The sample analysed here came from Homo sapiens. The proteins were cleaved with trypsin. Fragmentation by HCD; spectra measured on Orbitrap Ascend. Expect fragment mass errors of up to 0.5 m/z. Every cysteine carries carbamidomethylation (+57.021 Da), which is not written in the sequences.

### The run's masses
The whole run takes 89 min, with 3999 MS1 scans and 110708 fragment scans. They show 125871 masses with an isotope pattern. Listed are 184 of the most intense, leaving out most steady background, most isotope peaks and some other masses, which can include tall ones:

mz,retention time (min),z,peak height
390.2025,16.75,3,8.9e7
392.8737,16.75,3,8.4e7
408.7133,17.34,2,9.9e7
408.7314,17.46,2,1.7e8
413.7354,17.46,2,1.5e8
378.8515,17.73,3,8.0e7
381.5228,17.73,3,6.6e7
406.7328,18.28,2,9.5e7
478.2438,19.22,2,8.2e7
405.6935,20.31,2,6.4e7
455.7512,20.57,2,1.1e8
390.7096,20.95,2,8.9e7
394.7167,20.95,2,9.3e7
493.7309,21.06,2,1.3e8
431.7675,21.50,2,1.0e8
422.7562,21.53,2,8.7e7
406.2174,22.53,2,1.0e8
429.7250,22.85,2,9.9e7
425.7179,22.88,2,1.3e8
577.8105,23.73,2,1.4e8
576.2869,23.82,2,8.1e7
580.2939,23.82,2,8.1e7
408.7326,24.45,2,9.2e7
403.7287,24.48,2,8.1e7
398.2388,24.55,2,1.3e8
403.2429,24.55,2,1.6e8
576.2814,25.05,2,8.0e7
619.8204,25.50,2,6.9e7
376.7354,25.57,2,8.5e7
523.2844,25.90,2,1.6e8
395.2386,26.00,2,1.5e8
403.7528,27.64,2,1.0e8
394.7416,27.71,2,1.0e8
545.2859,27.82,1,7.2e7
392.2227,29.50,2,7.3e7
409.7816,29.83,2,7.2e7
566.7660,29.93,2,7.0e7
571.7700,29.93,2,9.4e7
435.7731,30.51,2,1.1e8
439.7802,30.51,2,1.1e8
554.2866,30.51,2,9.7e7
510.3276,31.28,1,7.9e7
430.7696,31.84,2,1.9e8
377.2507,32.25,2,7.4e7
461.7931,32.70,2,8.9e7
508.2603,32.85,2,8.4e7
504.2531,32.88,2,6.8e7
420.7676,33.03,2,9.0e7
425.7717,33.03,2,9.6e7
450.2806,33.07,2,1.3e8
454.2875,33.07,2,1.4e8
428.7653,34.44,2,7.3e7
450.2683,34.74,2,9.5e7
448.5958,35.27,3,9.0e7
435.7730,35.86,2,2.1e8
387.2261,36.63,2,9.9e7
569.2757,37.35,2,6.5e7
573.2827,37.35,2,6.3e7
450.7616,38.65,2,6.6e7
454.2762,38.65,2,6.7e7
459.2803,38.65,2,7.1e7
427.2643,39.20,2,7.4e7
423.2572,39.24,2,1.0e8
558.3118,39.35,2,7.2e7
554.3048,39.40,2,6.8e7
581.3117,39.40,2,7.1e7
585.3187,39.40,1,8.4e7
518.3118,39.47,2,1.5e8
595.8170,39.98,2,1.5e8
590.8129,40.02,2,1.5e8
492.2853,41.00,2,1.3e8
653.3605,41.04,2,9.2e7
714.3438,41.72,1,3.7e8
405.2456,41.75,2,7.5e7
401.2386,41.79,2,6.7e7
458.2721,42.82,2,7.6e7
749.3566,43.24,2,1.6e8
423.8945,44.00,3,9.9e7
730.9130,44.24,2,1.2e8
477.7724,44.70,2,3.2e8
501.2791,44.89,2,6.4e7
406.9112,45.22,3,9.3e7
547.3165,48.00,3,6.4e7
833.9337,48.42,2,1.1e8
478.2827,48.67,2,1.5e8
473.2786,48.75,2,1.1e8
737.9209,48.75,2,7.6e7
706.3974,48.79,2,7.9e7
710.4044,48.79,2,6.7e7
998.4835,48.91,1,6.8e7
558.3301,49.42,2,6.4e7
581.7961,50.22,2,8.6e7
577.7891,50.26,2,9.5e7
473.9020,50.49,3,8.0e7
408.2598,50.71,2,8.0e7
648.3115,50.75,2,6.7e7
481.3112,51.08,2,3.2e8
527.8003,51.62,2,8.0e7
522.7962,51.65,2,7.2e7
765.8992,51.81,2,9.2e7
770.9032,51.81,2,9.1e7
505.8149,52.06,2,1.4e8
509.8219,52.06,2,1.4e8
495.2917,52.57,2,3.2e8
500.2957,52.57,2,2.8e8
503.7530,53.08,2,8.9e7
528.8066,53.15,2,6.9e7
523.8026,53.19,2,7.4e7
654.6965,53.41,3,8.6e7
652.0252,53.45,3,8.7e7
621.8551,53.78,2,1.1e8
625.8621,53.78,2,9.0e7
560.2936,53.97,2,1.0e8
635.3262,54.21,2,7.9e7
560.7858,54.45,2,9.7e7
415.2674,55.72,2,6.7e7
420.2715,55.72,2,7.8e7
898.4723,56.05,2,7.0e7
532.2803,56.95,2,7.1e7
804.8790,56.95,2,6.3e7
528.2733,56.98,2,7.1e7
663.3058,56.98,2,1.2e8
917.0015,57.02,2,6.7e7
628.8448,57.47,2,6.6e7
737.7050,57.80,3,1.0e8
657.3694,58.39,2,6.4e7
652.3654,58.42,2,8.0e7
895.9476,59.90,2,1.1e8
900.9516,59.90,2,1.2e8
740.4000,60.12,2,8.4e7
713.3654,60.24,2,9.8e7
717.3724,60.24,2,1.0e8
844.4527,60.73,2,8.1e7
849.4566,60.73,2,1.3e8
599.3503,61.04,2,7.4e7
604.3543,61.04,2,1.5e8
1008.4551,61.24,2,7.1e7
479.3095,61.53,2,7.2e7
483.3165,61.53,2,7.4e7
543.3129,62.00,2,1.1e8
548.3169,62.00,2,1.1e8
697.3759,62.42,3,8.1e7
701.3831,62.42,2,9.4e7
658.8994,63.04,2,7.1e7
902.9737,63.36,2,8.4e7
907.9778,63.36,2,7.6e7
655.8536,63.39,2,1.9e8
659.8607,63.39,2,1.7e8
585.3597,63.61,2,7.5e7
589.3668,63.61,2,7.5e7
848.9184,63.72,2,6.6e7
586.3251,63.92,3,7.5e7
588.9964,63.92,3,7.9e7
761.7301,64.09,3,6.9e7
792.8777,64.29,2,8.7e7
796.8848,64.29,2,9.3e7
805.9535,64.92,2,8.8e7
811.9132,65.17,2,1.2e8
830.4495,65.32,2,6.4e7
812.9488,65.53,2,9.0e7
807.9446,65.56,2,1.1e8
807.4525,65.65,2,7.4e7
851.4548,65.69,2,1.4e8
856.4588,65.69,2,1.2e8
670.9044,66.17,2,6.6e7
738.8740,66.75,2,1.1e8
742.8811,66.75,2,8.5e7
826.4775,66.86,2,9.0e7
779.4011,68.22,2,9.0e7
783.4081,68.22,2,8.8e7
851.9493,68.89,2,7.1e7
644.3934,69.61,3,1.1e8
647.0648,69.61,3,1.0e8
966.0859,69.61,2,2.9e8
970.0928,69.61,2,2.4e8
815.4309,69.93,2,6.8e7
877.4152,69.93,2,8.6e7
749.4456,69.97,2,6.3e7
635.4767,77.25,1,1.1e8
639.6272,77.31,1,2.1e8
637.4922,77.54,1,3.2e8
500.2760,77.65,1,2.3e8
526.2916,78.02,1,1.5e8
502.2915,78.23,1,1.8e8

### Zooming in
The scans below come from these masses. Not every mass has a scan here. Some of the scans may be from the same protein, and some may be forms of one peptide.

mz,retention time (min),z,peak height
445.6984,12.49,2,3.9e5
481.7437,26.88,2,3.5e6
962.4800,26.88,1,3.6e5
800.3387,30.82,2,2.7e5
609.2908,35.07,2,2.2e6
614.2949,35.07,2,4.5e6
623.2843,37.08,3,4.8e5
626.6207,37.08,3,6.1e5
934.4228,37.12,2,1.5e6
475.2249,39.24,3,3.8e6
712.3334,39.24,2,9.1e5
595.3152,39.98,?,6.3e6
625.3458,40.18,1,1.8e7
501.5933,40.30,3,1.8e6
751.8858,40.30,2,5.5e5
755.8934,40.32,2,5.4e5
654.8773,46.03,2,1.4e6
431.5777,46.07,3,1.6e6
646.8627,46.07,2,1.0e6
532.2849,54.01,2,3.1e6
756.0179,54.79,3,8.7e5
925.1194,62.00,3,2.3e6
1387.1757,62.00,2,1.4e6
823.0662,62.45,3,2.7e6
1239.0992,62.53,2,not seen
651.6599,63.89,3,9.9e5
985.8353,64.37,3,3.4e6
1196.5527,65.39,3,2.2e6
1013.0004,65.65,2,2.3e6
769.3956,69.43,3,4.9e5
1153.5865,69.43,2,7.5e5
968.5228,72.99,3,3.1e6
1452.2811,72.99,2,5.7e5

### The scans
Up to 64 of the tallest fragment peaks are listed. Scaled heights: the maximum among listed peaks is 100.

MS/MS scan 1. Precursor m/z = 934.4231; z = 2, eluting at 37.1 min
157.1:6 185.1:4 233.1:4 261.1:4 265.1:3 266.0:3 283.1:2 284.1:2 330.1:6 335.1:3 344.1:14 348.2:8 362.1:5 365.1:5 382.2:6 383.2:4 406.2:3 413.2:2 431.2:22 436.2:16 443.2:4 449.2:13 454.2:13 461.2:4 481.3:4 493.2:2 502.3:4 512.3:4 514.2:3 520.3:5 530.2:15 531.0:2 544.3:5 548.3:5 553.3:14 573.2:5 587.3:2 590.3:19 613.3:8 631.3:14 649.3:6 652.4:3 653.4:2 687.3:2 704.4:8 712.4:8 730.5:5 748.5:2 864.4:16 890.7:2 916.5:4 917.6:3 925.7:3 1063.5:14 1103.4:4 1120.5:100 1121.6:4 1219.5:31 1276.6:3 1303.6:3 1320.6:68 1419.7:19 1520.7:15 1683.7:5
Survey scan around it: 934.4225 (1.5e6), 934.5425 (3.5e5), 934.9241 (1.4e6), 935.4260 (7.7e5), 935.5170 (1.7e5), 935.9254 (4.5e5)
Fragment assignments:
335.1	y2
406.2	y3
493.2	y4
590.3	y5
704.4	y6
864.4	y7
1063.5	y9
1120.5	y10
1219.5	y11
1320.6	y12
1419.7	y13
1520.7	y14
1683.7	y15
185.1	b2
348.2	b3
449.2	b4
548.3	b5
649.3	b6
748.5	b7
573.2	y5-NH3
687.3	y6-NH3
1103.4	y10-NH3
1303.6	y12-NH3
330.1	b3-H2O
431.2	b4-H2O
530.2	b5-H2O
631.3	b6-H2O
730.5	b7-H2O
916.5	b9-NH3
520.3	a5
925.7	precursor-H2O++
1121.6	y10 13C
Match: SPYTVTVGQACNPSACR
Confidence: almost certain
Source protein: Filamin-A (FLNA, P21333)

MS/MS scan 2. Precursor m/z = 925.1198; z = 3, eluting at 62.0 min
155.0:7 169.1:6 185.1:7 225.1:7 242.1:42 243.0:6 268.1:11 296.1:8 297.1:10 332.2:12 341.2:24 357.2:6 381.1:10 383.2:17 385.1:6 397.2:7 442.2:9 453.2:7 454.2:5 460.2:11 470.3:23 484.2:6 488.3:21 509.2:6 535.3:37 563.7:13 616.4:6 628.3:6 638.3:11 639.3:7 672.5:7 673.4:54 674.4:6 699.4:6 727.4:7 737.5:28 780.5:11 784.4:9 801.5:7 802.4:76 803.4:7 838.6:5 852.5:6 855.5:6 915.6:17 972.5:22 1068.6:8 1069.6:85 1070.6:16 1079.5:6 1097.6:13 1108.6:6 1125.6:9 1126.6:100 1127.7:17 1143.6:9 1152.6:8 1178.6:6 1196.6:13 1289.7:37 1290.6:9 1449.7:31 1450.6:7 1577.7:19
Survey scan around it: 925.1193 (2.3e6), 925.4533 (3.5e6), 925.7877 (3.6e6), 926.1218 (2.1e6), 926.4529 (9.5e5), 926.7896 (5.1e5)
Fragment assignments:
185.1	y1
332.2	y2
488.3	y4
616.4	y5
673.4	y6
802.4	y7
915.6	y8
972.5	y9
1069.6	y10
535.3	y10++
1126.6	y11
563.7	y11++
1289.7	y12
1449.7	y13
1577.7	y14
1068.6	y20++
1152.6	y22++
242.1	b2
341.2	b3
470.3	b4
638.3	b6
737.5	b7
852.5	b8
1097.6	b11
1196.6	b12
784.4	y7-H2O
1108.6	y11-H2O
780.5	y14-H2O++
225.1	b2-NH3
453.2	b4-NH3
1178.6	b12-H2O
1143.6	b22++ or y22-H2O++
674.4	y6 13C
803.4	y7 13C
1070.6	y10 13C
1127.7	y11 13C
1290.6	y12 13C
1450.6	y13 13C
Match: LQVEPAVDTSGVQCYGPGIEGQGVFR(+10.01)
Confidence: almost certain
Source protein: Filamin-A (FLNA, P21333)

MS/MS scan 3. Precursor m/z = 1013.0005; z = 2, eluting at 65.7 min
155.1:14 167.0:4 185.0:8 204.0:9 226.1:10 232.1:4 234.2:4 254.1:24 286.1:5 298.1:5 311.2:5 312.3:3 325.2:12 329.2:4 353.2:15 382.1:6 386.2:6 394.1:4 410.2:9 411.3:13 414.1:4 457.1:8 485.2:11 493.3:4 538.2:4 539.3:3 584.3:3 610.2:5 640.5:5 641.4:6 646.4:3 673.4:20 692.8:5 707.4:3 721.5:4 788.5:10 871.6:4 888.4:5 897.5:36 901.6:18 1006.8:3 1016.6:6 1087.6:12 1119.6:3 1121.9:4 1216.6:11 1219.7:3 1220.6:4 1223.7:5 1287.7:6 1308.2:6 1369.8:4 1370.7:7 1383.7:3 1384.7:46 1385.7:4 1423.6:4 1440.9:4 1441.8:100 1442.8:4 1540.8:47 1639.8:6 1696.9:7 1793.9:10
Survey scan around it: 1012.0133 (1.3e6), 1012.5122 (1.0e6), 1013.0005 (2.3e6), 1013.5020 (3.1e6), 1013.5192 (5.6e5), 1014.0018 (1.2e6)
Fragment assignments:
185.0	y1
298.1	y2
411.3	y3
673.4	y5
788.5	y6
901.6	y7
1016.6	y8
1087.6	y9
1216.6	y10
1287.7	y11
1384.7	y12
692.8	y12++
1441.8	y13
1540.8	y14
1639.8	y15
1696.9	y16
1793.9	y17
897.5	y17++
232.1	b2
329.2	b3
386.2	b4
485.2	b5
584.3	b6
641.4	b7
1423.6	y13-H2O
311.2	b3-H2O
1219.7	b13-H2O
204.0	a2
1385.7	y12 13C
1442.8	y13 13C
Match: CAPGVVGPAEADIDFDIIR(+10.01)
Confidence: almost certain
Source protein: Filamin-A (FLNA, P21333)

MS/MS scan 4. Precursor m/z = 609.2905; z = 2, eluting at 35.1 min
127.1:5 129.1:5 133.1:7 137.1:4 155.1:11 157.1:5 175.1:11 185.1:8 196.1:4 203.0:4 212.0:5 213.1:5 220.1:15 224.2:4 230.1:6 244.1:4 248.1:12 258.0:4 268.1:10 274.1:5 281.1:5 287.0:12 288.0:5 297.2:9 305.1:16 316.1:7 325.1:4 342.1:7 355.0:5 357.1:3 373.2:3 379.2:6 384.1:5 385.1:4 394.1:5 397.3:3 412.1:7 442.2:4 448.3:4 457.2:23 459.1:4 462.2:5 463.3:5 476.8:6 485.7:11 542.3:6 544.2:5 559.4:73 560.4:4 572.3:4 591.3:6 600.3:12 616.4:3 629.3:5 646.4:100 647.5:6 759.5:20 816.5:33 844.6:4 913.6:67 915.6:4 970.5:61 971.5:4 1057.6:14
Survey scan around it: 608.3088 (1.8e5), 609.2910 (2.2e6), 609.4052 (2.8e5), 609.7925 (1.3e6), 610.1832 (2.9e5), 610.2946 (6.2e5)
Fragment assignments:
175.1	y1
274.1	y2
462.2	y4
559.4	y5
646.4	y6
759.5	y7
816.5	y8
913.6	y9
457.2	y9++
970.5	y10
485.7	y10++
1057.6	y11
248.1	b2
305.1	b3
459.1	b5
572.3	b6
157.1	y1-H2O
542.3	y5-NH3
629.3	y6-NH3
230.1	b2-H2O
287.0	b3-H2O
384.1	b4-H2O
133.1	a1
220.1	a2
600.3	precursor-H2O++
560.4	y5 13C
647.5	y6 13C
971.5	y10 13C
Match: CSGPGLSPGMVR
Confidence: almost certain
Source protein: Filamin-A (FLNA, P21333)

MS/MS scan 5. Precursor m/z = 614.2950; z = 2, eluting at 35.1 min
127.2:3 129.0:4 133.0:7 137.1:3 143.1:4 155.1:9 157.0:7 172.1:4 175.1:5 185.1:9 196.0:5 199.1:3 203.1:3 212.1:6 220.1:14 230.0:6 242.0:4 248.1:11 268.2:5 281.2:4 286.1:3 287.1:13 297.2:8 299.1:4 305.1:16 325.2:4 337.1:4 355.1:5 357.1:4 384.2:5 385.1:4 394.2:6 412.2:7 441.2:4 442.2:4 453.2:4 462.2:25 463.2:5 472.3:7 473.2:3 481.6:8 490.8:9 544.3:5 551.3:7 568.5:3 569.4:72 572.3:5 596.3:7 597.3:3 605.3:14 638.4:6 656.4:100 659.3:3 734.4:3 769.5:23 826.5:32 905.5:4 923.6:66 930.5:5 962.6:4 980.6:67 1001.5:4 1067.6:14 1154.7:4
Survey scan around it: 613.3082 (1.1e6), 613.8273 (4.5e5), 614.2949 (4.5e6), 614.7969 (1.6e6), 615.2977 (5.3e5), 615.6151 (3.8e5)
Against scan 4, this peptide measures about 10.01 Da heavier. Recurring here: scan 4's b2, b3 and b6. Shifted by that mass: scan 4's y1 to 185.1, y4 to 472.3, y5 to 569.4, y6 to 656.4, y7 to 769.5.
Fragment assignments:
185.1	y1
472.3	y4
569.4	y5
656.4	y6
769.5	y7
826.5	y8
923.6	y9
462.2	y9++
980.6	y10
490.8	y10++
1067.6	y11
248.1	b2
305.1	b3
572.3	b6
659.3	b7
551.3	y5-H2O
638.4	y6-H2O
905.5	y9-H2O
962.6	y10-H2O
230.0	b2-H2O
287.1	b3-H2O
384.2	b4-H2O
441.2	b5-H2O
133.0	a1
220.1	a2
544.3	a6
605.3	precursor-H2O++
Match: CSGPGLSPGMVR(+10.01)
Confidence: almost certain
Source protein: Filamin-A (FLNA, P21333)

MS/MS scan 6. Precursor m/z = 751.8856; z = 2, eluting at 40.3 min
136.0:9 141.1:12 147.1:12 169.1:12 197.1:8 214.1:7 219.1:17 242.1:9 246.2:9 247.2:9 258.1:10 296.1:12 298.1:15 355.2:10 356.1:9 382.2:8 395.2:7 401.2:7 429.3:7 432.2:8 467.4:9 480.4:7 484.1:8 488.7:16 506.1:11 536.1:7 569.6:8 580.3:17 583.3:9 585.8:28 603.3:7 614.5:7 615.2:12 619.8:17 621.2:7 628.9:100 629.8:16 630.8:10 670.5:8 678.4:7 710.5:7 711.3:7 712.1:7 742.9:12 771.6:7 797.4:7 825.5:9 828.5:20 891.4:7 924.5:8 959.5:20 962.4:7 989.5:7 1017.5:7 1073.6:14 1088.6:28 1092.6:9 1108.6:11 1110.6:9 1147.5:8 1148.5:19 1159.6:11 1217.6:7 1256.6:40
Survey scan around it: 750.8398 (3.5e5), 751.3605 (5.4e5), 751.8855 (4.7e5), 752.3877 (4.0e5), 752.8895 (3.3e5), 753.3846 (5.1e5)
Fragment assignments:
147.1	y1
246.2	y2
432.2	y4
670.5	y6
828.5	y8
959.5	y9
480.4	y9++
1088.6	y10
1159.6	y11
580.3	y11++
1256.6	y12
628.9	y12++
678.4	y13++
247.2	b2
585.8	b11++
219.1	a2
742.9	precursor-H2O++
Match: FVPAEMGTHTVSVK
Confidence: almost certain
Source protein: Filamin-A (FLNA, P21333)

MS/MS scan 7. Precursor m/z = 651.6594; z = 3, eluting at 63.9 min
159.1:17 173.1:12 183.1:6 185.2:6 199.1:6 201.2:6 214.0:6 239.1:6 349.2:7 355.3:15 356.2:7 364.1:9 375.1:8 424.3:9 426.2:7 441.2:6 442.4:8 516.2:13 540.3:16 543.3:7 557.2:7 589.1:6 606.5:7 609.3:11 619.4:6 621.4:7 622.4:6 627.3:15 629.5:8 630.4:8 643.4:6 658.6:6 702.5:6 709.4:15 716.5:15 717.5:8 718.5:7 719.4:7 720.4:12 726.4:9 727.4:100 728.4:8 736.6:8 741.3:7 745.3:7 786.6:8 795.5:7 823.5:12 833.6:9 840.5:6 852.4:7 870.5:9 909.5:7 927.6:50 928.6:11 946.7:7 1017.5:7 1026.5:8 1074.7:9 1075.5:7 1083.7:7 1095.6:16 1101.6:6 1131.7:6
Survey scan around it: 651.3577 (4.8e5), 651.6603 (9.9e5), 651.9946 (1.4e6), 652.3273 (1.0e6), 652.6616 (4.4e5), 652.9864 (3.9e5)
Fragment assignments:
185.2	y1
516.2	y4
727.4	y6
840.5	y7
927.6	y8
1083.7	y10
239.1	b2
441.2	b4
540.3	b5
627.3	b6
870.5	b8
557.2	b11++
709.4	y6-H2O
823.5	y7-NH3
609.3	b6-H2O
852.4	b8-H2O
1095.6	b11-H2O
1026.5	b10 or y9
159.1	imm(W)
728.4	y6 13C
928.6	y8 13C
Match: HTAMVSWGGVSIPNSPFR(+10.01)
Confidence: almost certain
Source protein: Filamin-A (FLNA, P21333)

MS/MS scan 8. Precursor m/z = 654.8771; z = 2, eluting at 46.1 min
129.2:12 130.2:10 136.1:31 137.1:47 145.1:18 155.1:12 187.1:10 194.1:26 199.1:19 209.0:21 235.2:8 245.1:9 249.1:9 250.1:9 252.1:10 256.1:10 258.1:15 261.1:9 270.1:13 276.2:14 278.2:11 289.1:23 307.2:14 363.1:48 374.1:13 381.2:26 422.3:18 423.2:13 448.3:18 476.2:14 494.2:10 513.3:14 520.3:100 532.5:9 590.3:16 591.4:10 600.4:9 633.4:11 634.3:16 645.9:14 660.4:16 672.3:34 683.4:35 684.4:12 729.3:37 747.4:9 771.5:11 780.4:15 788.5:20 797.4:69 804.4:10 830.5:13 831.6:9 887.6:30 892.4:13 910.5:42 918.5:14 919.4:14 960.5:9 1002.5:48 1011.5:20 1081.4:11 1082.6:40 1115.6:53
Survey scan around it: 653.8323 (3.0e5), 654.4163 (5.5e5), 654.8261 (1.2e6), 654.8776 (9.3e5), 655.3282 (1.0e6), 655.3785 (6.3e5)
Fragment assignments:
155.1	y1
256.1	y2
513.3	y5
660.4	y6
788.5	y7
887.6	y8
1002.5	y9
1115.6	y10
194.1	b2
307.2	b3
422.3	b4
137.1	y1-H2O
771.5	y7-NH3
645.9	precursor-H2O++
Match: GK(+8.01)LDVQFSGLTK(+8.01)
Confidence: almost certain
Source protein: Filamin-A (FLNA, P21333)

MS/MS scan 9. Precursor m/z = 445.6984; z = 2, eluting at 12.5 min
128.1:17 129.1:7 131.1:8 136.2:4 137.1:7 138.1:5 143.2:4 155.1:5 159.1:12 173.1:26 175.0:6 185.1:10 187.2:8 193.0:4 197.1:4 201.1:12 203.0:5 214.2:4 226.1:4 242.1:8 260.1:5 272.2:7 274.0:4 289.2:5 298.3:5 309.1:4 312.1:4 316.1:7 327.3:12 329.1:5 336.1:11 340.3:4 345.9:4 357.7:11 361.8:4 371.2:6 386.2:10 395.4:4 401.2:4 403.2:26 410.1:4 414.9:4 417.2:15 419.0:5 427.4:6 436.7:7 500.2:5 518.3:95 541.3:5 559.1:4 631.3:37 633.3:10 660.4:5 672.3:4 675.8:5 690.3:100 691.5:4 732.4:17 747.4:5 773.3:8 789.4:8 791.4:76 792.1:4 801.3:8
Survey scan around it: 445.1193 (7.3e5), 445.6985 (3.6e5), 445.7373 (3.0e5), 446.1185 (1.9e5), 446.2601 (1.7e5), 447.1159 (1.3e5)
Fragment assignments:
185.1	y1
403.2	y3
518.3	y4
633.3	y5
690.3	y6
791.4	y7
201.1	b2
386.2	y3-NH3
500.2	y4-H2O
672.3	y6-H2O
773.3	y7-H2O
173.1	a2
691.5	y6 13C
Match: VTGDDSMR(+10.01)
Confidence: almost certain
Source protein: Filamin-A (FLNA, P21333)

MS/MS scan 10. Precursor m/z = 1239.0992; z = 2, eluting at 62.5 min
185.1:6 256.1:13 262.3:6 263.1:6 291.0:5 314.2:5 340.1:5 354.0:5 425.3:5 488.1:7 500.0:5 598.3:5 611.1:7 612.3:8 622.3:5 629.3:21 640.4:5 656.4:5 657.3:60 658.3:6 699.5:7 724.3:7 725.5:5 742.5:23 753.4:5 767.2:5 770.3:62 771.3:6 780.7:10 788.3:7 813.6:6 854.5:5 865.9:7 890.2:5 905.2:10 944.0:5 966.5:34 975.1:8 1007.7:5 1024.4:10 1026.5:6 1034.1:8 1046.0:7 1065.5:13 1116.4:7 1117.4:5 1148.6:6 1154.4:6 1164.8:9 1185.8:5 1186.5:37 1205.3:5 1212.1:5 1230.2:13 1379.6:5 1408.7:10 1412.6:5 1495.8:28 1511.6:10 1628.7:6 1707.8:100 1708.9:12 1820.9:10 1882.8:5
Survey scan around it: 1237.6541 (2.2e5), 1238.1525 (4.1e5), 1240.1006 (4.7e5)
Fragment assignments:
185.1	y1
256.1	y2
612.3	y6
699.5	y7
966.5	y10
1065.5	y11
656.4	y13++
1408.7	y14
1495.8	y15
1707.8	y17
1820.9	y18
262.3	b2
657.3	b5
1412.6	b12
1511.6	b13
1148.6	b10-H2O
629.3	a5
742.5	a6
770.3	y8 or b6
1230.2	precursor-H2O++
658.3	b5 13C
1708.9	y17 13C
Match: FNEEHIPDSPFVVPVASPSGDAR(+10.01)
Confidence: almost certain
Source protein: Filamin-A (FLNA, P21333)

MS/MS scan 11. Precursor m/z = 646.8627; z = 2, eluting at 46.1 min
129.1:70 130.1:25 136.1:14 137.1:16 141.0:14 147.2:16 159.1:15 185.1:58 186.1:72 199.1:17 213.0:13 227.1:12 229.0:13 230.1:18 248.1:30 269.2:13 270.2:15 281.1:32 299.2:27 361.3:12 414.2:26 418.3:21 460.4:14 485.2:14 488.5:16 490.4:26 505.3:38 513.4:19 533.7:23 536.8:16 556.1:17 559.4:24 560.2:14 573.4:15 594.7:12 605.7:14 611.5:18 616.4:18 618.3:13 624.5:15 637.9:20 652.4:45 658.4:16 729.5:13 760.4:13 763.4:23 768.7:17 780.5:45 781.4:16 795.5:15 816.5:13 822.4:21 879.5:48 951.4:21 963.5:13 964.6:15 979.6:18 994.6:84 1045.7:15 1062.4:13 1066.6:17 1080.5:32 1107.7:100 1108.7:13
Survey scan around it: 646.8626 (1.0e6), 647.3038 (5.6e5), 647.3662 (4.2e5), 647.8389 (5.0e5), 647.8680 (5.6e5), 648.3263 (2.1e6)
Fragment assignments:
147.2	y1
248.1	y2
361.3	y3
418.3	y4
505.3	y5
652.4	y6
780.5	y7
879.5	y8
994.6	y9
1107.7	y10
186.1	b2
299.2	b3
414.2	b4
513.4	b5
1045.7	b10
129.1	y1-H2O
763.4	y7-NH3
624.5	b6-NH3
485.2	a5
760.4	a7
637.9	precursor-H2O++
781.4	y7 13C
1108.7	y10 13C
Match: GKLDVQFSGLTK
Confidence: almost certain
Source protein: Filamin-A (FLNA, P21333)

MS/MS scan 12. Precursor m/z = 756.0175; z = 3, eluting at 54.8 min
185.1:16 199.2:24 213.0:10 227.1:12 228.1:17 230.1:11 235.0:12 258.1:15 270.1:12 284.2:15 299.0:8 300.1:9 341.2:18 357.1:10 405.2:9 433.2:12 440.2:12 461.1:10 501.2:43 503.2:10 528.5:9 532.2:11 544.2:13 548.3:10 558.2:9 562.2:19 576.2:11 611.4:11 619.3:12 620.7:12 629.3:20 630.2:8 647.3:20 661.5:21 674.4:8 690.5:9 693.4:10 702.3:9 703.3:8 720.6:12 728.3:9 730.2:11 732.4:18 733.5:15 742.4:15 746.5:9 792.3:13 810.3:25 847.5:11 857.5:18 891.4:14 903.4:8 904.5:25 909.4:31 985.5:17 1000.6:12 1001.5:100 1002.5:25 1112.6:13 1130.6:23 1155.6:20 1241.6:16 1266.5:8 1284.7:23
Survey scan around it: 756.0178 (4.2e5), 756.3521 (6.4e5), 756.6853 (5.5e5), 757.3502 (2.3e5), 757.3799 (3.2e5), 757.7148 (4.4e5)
Fragment assignments:
341.2	y3
440.2	y4
732.4	y6
847.5	y7
904.5	y8
1001.5	y9
501.2	y9++
1130.6	y10
576.2	b6
647.3	b7
810.3	b8
909.4	b9
1112.6	y10-H2O
1241.6	y11-NH3
629.3	b7-H2O
891.4	b9-H2O
630.2	b7-H2O 13C
1002.5	y9 13C
Match: DGSCGVAYVVQEPGDYEVSVK(+8.01)
Confidence: almost certain
Source protein: Filamin-A (FLNA, P21333)

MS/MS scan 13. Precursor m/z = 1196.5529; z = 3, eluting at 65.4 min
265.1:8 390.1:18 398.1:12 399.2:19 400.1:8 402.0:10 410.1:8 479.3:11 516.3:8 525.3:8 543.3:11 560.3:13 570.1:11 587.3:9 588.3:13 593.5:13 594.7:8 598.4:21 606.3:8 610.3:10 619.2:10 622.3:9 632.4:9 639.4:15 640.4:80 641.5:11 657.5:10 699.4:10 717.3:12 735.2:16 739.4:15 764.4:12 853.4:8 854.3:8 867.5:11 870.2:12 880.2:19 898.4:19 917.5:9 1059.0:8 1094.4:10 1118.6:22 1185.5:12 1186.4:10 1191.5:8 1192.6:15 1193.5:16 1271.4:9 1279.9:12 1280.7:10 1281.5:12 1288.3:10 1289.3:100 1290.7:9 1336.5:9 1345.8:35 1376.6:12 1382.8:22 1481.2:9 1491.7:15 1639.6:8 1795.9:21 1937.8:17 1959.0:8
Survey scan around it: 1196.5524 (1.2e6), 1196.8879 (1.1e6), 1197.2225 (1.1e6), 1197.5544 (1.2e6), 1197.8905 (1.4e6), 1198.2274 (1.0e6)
Fragment assignments:
399.2	y3
543.3	y5
640.4	y6
739.4	y7
867.5	y8
1118.6	y11
1281.5	y12
1382.8	y13
1795.9	y17
1959.0	y18
1059.0	y20++
1289.3	y24++
1345.8	y25++
1491.7	y27++
606.3	b6
735.2	b7
898.4	b8
525.3	y5-H2O
622.3	y6-H2O
402.0	b4-H2O
588.3	b6-H2O
717.3	b7-H2O
880.2	b8-H2O
1094.4	y21++ or b20-H2O++
641.5	y6 13C
Match: DGSCSVEYIPYEAGTYSLNVTYGGHQVPGSPFK(+8.01)
Confidence: almost certain
Source protein: Filamin-A (FLNA, P21333)

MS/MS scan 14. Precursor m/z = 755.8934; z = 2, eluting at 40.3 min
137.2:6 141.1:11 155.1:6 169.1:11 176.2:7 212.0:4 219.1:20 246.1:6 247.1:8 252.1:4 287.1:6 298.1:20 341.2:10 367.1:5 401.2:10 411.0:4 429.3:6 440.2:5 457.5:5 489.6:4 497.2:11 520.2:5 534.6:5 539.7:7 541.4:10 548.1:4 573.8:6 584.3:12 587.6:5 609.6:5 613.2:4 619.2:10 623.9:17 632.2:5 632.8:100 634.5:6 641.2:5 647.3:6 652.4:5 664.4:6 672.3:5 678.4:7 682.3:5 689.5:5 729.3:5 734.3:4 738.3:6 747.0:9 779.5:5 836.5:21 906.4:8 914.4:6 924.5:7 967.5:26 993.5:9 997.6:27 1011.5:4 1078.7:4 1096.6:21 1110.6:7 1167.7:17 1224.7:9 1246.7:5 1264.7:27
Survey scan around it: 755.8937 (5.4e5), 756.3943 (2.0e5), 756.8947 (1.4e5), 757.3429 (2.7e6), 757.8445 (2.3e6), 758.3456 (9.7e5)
Against scan 6, this peptide measures about 8.02 Da heavier. Shared peaks include scan 6's b2. Shifted by that mass: scan 6's y1 to 155.1, y4 to 440.2, y6 to 678.4, y8 to 836.5, y9 to 967.5.
Fragment assignments:
155.1	y1
341.2	y3
440.2	y4
541.4	y5
678.4	y6
779.5	y7
836.5	y8
967.5	y9
1096.6	y10
1167.7	y11
584.3	y11++
1264.7	y12
632.8	y12++
247.1	b2
137.2	y1-H2O
1078.7	y10-H2O
1246.7	y12-H2O
623.9	y12-H2O++
219.1	a2
647.3	a6
747.0	precursor-H2O++
Match: FVPAEMGTHTVSVK(+8.01)
Confidence: almost certain
Source protein: Filamin-A (FLNA, P21333)

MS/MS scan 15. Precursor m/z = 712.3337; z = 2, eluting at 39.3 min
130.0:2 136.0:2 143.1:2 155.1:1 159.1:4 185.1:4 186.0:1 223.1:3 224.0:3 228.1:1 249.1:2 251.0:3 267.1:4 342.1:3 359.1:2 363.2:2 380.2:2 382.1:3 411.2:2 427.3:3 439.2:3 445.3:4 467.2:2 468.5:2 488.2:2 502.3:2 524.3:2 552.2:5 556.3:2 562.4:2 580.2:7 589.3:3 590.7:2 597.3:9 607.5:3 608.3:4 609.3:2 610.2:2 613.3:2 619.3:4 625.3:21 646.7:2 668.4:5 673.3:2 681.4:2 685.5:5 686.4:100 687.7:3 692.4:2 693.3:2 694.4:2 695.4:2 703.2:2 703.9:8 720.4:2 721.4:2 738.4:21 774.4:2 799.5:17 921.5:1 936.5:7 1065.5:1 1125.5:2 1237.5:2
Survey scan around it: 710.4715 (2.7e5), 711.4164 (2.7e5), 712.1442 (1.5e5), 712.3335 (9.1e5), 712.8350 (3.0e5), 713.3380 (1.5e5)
Fragment assignments:
185.1	y1
445.3	y3
589.3	y5
686.4	y6
799.5	y7
936.5	y8
590.7	y10++
619.3	y11++
359.1	b3
625.3	b5
738.4	b6
427.3	y3-H2O
668.4	y6-H2O
608.3	b5-NH3
720.4	b6-H2O
597.3	a5
609.3	b5-NH3 13C
Match: WGDEHIPGSPYR(+10.01)
Confidence: almost certain
Source protein: Filamin-A (FLNA, P21333)

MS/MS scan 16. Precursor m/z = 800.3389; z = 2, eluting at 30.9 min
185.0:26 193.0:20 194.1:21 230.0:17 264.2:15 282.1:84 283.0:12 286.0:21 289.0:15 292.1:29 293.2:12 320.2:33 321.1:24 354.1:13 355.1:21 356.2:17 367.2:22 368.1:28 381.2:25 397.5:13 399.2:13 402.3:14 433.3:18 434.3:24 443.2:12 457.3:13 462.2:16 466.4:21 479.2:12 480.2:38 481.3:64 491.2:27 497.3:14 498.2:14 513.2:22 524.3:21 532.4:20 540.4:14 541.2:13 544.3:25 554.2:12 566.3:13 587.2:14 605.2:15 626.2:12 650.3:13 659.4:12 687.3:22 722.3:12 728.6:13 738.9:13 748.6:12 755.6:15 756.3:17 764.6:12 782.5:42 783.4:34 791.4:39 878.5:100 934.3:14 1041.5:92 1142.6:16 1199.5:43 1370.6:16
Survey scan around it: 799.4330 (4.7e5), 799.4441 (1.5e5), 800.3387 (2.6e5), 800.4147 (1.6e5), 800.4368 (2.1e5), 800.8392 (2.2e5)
Fragment assignments:
185.0	y1
282.1	y2
381.2	y3
544.3	y4
878.5	y7
1041.5	y8
1142.6	y9
1199.5	y10
1370.6	y12
230.0	b2
722.3	b7
264.2	y2-H2O
Match: DNGNGTYSCSYVPR(+10.01)
Confidence: almost certain
Source protein: Filamin-A (FLNA, P21333)

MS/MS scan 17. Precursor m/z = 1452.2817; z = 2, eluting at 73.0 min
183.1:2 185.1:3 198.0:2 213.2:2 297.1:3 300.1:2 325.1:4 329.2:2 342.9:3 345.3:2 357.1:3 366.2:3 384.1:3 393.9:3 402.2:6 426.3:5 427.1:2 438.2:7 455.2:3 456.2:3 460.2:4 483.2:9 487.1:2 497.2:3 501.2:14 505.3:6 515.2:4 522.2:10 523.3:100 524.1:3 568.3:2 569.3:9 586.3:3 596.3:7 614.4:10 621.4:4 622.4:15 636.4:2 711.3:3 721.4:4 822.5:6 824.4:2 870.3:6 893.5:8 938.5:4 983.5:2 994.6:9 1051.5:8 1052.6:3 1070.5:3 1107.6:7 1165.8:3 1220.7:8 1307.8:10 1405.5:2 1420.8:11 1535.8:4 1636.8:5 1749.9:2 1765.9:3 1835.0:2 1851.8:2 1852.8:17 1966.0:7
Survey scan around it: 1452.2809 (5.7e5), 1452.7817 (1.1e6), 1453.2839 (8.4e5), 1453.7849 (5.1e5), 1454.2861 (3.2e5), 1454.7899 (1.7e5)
Fragment assignments:
185.1	y1
329.2	y3
426.3	y4
523.3	y5
622.4	y6
721.4	y7
822.5	y8
893.5	y9
994.6	y10
1107.6	y11
1220.7	y12
1307.8	y13
1420.8	y14
1535.8	y15
1636.8	y16
1765.9	y17
1852.8	y18
1966.0	y19
983.5	y19++
501.2	b6
614.4	b7
711.3	b8
824.4	b9
938.5	b10
1051.5	b11
505.3	y5-H2O
1835.0	y18-H2O
297.1	b4-H2O
483.2	b6-H2O
596.3	b7-H2O
586.3	a7
1052.6	b11 13C
Match: VGSAADIPINISETDLSLLTATVVPPSGR(+10.01)
Confidence: almost certain
Source protein: Filamin-A (FLNA, P21333)

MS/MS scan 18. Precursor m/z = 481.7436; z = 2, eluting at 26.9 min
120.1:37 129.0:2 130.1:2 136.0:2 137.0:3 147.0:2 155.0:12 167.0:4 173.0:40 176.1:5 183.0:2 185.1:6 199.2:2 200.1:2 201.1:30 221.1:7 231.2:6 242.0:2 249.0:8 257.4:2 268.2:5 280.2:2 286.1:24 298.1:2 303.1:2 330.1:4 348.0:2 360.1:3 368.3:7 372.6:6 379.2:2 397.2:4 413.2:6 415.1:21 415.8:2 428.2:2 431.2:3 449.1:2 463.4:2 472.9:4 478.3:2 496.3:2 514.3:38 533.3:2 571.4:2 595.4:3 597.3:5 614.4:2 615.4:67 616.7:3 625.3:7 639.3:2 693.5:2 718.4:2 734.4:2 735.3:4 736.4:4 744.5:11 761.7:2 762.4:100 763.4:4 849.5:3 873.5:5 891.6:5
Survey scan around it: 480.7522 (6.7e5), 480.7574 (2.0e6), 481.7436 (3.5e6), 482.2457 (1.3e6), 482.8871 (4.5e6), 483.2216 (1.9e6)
Fragment assignments:
185.1	y1
286.1	y2
415.1	y3
514.3	y4
615.4	y5
762.4	y6
891.6	y7
201.1	b2
268.2	y2-H2O
397.2	y3-H2O
496.3	y4-H2O
597.3	y5-H2O
744.5	y6-H2O
873.5	y7-H2O
183.0	b2-H2O
330.1	b3-H2O
431.2	b4-H2O
173.0	a2
472.9	precursor-H2O++
120.1	imm(F)
763.4	y6 13C
Match: AEFTVETR(+10.01)
Confidence: almost certain
Source protein: Filamin-A (FLNA, P21333)

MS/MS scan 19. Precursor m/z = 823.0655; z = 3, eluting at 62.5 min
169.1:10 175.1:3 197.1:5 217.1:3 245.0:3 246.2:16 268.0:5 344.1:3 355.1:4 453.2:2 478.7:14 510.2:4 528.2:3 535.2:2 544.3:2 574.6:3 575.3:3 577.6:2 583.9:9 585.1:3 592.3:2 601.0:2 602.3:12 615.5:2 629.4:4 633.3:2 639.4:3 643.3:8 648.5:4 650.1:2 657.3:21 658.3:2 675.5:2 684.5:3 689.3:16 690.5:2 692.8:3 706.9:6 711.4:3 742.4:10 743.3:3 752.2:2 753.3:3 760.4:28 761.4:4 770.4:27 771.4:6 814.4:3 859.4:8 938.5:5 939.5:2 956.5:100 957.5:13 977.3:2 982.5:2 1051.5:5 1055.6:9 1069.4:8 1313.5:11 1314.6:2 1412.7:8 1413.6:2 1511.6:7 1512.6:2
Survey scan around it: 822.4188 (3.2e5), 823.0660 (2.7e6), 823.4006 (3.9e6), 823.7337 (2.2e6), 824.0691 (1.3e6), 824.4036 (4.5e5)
Against scan 10, this peptide measures about 10.01 Da lighter. Shared peaks include that scan's b5, b12 and b13. Moved by the same mass: that scan's y1 to 175.1, y2 to 246.2, y6 to 602.3, y7 to 689.3, y10 to 956.5.
Fragment assignments:
175.1	y1
246.2	y2
602.3	y6
689.3	y7
760.4	y8
859.4	y9
956.5	y10
478.7	y10++
1055.6	y11
657.3	b5
770.4	b6
982.5	b8
1069.4	b9
535.2	b9++
583.9	b10++
1313.5	b11
1412.7	b12
706.9	b12++
1511.6	b13
344.1	y3-NH3
938.5	y10-H2O
753.3	b6-NH3
1051.5	b9-H2O
648.5	b11-H2O++
742.4	y8-H2O or a6
658.3	b5 13C
690.5	y7 13C
761.4	y8 13C
771.4	b6 13C
957.5	y10 13C
1314.6	b11 13C
1413.6	b12 13C
1512.6	b13 13C
Match: FNEEHIPDSPFVVPVASPSGDAR
Confidence: almost certain
Source protein: Filamin-A (FLNA, P21333)

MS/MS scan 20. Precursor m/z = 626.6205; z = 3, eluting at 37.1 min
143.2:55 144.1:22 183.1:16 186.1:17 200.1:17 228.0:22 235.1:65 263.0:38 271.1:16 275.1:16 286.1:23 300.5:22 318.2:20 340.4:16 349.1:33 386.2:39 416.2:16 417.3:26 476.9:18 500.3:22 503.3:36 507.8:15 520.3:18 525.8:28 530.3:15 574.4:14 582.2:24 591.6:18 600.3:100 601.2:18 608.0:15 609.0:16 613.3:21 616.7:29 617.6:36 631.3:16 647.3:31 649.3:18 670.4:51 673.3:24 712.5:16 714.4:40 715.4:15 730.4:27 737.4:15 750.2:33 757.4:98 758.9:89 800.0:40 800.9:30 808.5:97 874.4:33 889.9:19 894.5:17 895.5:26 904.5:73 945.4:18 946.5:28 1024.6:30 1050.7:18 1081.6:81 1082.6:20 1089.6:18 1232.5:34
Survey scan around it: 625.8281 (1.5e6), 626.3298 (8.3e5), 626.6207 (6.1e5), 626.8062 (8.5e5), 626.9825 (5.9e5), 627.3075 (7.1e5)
Against scan 1, the neutral mass is about 10.01 Da heavier. The peaks in common include that scan's b6. Moved by the same mass: scan 1's y3 to 416.2, y4 to 503.3, y5 to 600.3, y6 to 714.4, y7 to 874.4.
Fragment assignments:
416.2	y3
503.3	y4
600.3	y5
714.4	y6
874.4	y7
945.4	y8
649.3	b6
530.3	b5-H2O
730.4	b7-H2O
520.3	a5
601.2	y5 13C
Match: SPYTVTVGQACNPSACR(+10.01)
Confidence: almost certain
Source protein: Filamin-A (FLNA, P21333)

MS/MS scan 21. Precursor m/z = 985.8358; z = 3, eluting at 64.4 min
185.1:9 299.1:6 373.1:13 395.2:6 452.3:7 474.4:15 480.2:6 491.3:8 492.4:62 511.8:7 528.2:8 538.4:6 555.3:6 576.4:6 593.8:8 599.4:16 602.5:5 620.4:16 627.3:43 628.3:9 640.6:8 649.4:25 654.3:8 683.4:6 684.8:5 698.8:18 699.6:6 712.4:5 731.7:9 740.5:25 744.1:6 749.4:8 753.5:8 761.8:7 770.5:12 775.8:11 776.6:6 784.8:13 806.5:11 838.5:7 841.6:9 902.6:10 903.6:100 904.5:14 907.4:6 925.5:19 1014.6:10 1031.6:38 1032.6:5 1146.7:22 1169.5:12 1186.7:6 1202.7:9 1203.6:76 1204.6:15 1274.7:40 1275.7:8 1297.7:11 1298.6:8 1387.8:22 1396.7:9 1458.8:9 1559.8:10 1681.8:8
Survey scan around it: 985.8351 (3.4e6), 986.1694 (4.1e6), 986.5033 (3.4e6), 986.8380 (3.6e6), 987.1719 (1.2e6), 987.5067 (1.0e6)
Fragment assignments:
185.1	y1
395.2	y3
492.4	y4
620.4	y5
806.5	y7
903.6	y8
452.3	y8++
1031.6	y9
1146.7	y10
1203.6	y11
1274.7	y12
1387.8	y13
1458.8	y14
1559.8	y15
528.2	b5
627.3	b6
838.5	b8
925.5	b9
511.8	b10++
1169.5	b11
1297.7	b12
649.4	b12++
1396.7	b13
698.8	b13++
749.4	b14++
784.8	b15++
1681.8	b16
841.6	b16++
474.4	y4-H2O
1014.6	y9-NH3
1186.7	y11-NH3
373.1	b4-H2O
907.4	b9-H2O
740.5	b14-H2O++
775.8	b15-H2O++
599.4	a6
628.3	b6 13C
904.5	y8 13C
1032.6	y9 13C
1204.6	y11 13C
1275.7	y12 13C
1298.6	b12 13C
Match: FGGEHVPNSPFQVTALAGDQPSVQPPLR(+10.01)
Confidence: almost certain
Source protein: Filamin-A (FLNA, P21333)

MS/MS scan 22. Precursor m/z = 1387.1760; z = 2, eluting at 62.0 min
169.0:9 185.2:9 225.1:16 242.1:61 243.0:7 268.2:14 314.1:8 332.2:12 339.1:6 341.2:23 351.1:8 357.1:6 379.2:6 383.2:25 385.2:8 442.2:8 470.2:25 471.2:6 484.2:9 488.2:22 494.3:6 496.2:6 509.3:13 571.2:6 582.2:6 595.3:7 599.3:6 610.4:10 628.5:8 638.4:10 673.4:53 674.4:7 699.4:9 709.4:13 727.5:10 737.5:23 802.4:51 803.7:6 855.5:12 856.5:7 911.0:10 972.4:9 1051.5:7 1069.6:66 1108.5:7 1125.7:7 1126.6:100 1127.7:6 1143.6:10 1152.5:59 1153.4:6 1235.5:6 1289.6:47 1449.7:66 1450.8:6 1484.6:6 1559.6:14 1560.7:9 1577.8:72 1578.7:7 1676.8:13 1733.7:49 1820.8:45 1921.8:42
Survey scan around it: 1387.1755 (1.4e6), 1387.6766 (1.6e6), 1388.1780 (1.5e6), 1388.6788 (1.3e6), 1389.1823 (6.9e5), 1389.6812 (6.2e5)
Same neutral mass as scan 2, in a different charge state and at about the same time. The peaks in common include scan 2's y7, y9, y10, y11, y12, y13, y14 and y22++.
Fragment assignments:
185.2	y1
332.2	y2
488.2	y4
673.4	y6
802.4	y7
972.4	y9
1069.6	y10
1126.6	y11
1289.6	y12
1449.7	y13
1577.8	y14
1676.8	y15
1733.7	y16
1820.8	y17
911.0	y17++
1921.8	y18
1152.5	y22++
242.1	b2
341.2	b3
470.2	b4
638.4	b6
737.5	b7
1484.6	b14
314.1	y2-H2O
599.3	y5-NH3
1051.5	y10-H2O
1108.5	y11-H2O
1559.6	y14-H2O
1143.6	y22-H2O++
225.1	b2-NH3
442.2	a4
610.4	a6
709.4	a7
674.4	y6 13C
1127.7	y11 13C
1450.8	y13 13C
1578.7	y14 13C
Match: LQVEPAVDTSGVQCYGPGIEGQGVFR(+10.01)
Confidence: almost certain
Source protein: Filamin-A (FLNA, P21333)

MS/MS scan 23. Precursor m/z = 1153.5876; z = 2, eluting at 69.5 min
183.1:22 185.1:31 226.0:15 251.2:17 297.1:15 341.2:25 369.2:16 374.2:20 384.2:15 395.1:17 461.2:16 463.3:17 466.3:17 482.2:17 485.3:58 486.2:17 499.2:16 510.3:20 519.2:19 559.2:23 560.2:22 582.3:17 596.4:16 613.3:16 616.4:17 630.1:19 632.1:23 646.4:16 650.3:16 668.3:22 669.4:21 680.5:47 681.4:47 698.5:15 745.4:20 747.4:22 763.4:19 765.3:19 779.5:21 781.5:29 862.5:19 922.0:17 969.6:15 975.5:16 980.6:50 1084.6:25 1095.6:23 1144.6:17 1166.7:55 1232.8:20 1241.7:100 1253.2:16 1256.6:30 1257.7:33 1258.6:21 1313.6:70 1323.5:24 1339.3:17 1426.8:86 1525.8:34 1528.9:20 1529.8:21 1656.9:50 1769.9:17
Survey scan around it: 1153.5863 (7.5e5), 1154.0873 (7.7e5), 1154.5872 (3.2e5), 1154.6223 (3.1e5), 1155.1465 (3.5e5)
Fragment assignments:
185.1	y1
395.1	y3
680.5	y6
980.6	y9
1095.6	y10
1166.7	y11
1313.6	y12
1426.8	y13
1656.9	y15
1769.9	y16
650.3	b7
519.2	b6-H2O
763.4	b8-H2O
862.5	b9-H2O
975.5	b10-H2O
781.5	y7 or b8
1525.8	y14 or b15
1144.6	precursor-H2O++
Match: GAGSYTIMVLFADQATPTSPIR(+10.01)
Confidence: almost certain
Source protein: Filamin-A (FLNA, P21333)

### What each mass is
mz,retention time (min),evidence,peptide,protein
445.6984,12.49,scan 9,VTGDDSMR(+10.01),FLNA
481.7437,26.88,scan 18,AEFTVETR(+10.01),FLNA
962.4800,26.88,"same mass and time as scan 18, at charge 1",AEFTVETR(+10.01),FLNA
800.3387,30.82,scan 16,DNGNGTYSCSYVPR(+10.01),FLNA
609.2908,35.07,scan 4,CSGPGLSPGMVR,FLNA
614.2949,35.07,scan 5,CSGPGLSPGMVR(+10.01),FLNA
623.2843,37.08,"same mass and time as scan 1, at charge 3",SPYTVTVGQACNPSACR,FLNA
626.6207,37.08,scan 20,SPYTVTVGQACNPSACR(+10.01),FLNA
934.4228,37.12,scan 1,SPYTVTVGQACNPSACR,FLNA
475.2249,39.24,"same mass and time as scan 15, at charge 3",WGDEHIPGSPYR(+10.01),FLNA
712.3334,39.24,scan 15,WGDEHIPGSPYR(+10.01),FLNA
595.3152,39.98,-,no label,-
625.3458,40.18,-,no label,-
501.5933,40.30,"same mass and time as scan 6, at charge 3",FVPAEMGTHTVSVK,FLNA
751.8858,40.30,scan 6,FVPAEMGTHTVSVK,FLNA
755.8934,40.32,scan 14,FVPAEMGTHTVSVK(+8.01),FLNA
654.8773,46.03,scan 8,GK(+8.01)LDVQFSGLTK(+8.01),FLNA
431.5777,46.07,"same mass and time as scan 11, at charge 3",GKLDVQFSGLTK,FLNA
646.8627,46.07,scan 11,GKLDVQFSGLTK,FLNA
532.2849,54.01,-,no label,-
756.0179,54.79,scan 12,DGSCGVAYVVQEPGDYEVSVK(+8.01),FLNA
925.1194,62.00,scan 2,LQVEPAVDTSGVQCYGPGIEGQGVFR(+10.01),FLNA
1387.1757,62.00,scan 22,LQVEPAVDTSGVQCYGPGIEGQGVFR(+10.01),FLNA
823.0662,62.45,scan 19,FNEEHIPDSPFVVPVASPSGDAR,FLNA
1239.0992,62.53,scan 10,FNEEHIPDSPFVVPVASPSGDAR(+10.01),FLNA
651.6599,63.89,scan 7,HTAMVSWGGVSIPNSPFR(+10.01),FLNA
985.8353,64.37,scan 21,FGGEHVPNSPFQVTALAGDQPSVQPPLR(+10.01),FLNA
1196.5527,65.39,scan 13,DGSCSVEYIPYEAGTYSLNVTYGGHQVPGSPFK(+8.01),FLNA
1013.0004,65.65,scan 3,CAPGVVGPAEADIDFDIIR(+10.01),FLNA
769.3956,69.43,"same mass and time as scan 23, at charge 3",GAGSYTIMVLFADQATPTSPIR(+10.01),FLNA
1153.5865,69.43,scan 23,GAGSYTIMVLFADQATPTSPIR(+10.01),FLNA
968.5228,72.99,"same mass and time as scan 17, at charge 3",VGSAADIPINISETDLSLLTATVVPPSGR(+10.01),FLNA
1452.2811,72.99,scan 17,VGSAADIPINISETDLSLLTATVVPPSGR(+10.01),FLNA

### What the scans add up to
- Scans 1, 2, 3, 4, 5, 6, 7, 8, 9, 10, 11, 12, 13, 14, 15, 16, 17, 18, 19, 20, 21, 22 and 23: 17 peptides of Filamin-A (FLNA, P21333). These scans cover residues 302-309, 468-484, 725-738, 743-760, 810-828, 842-863, 905-916, 1247-1272, 1407-1439, 1453-1464, 1726-1753, 1952-1959, 1965-1993, 2202-2215, 2290-2333 and 2632-2643 of its 2647 residues.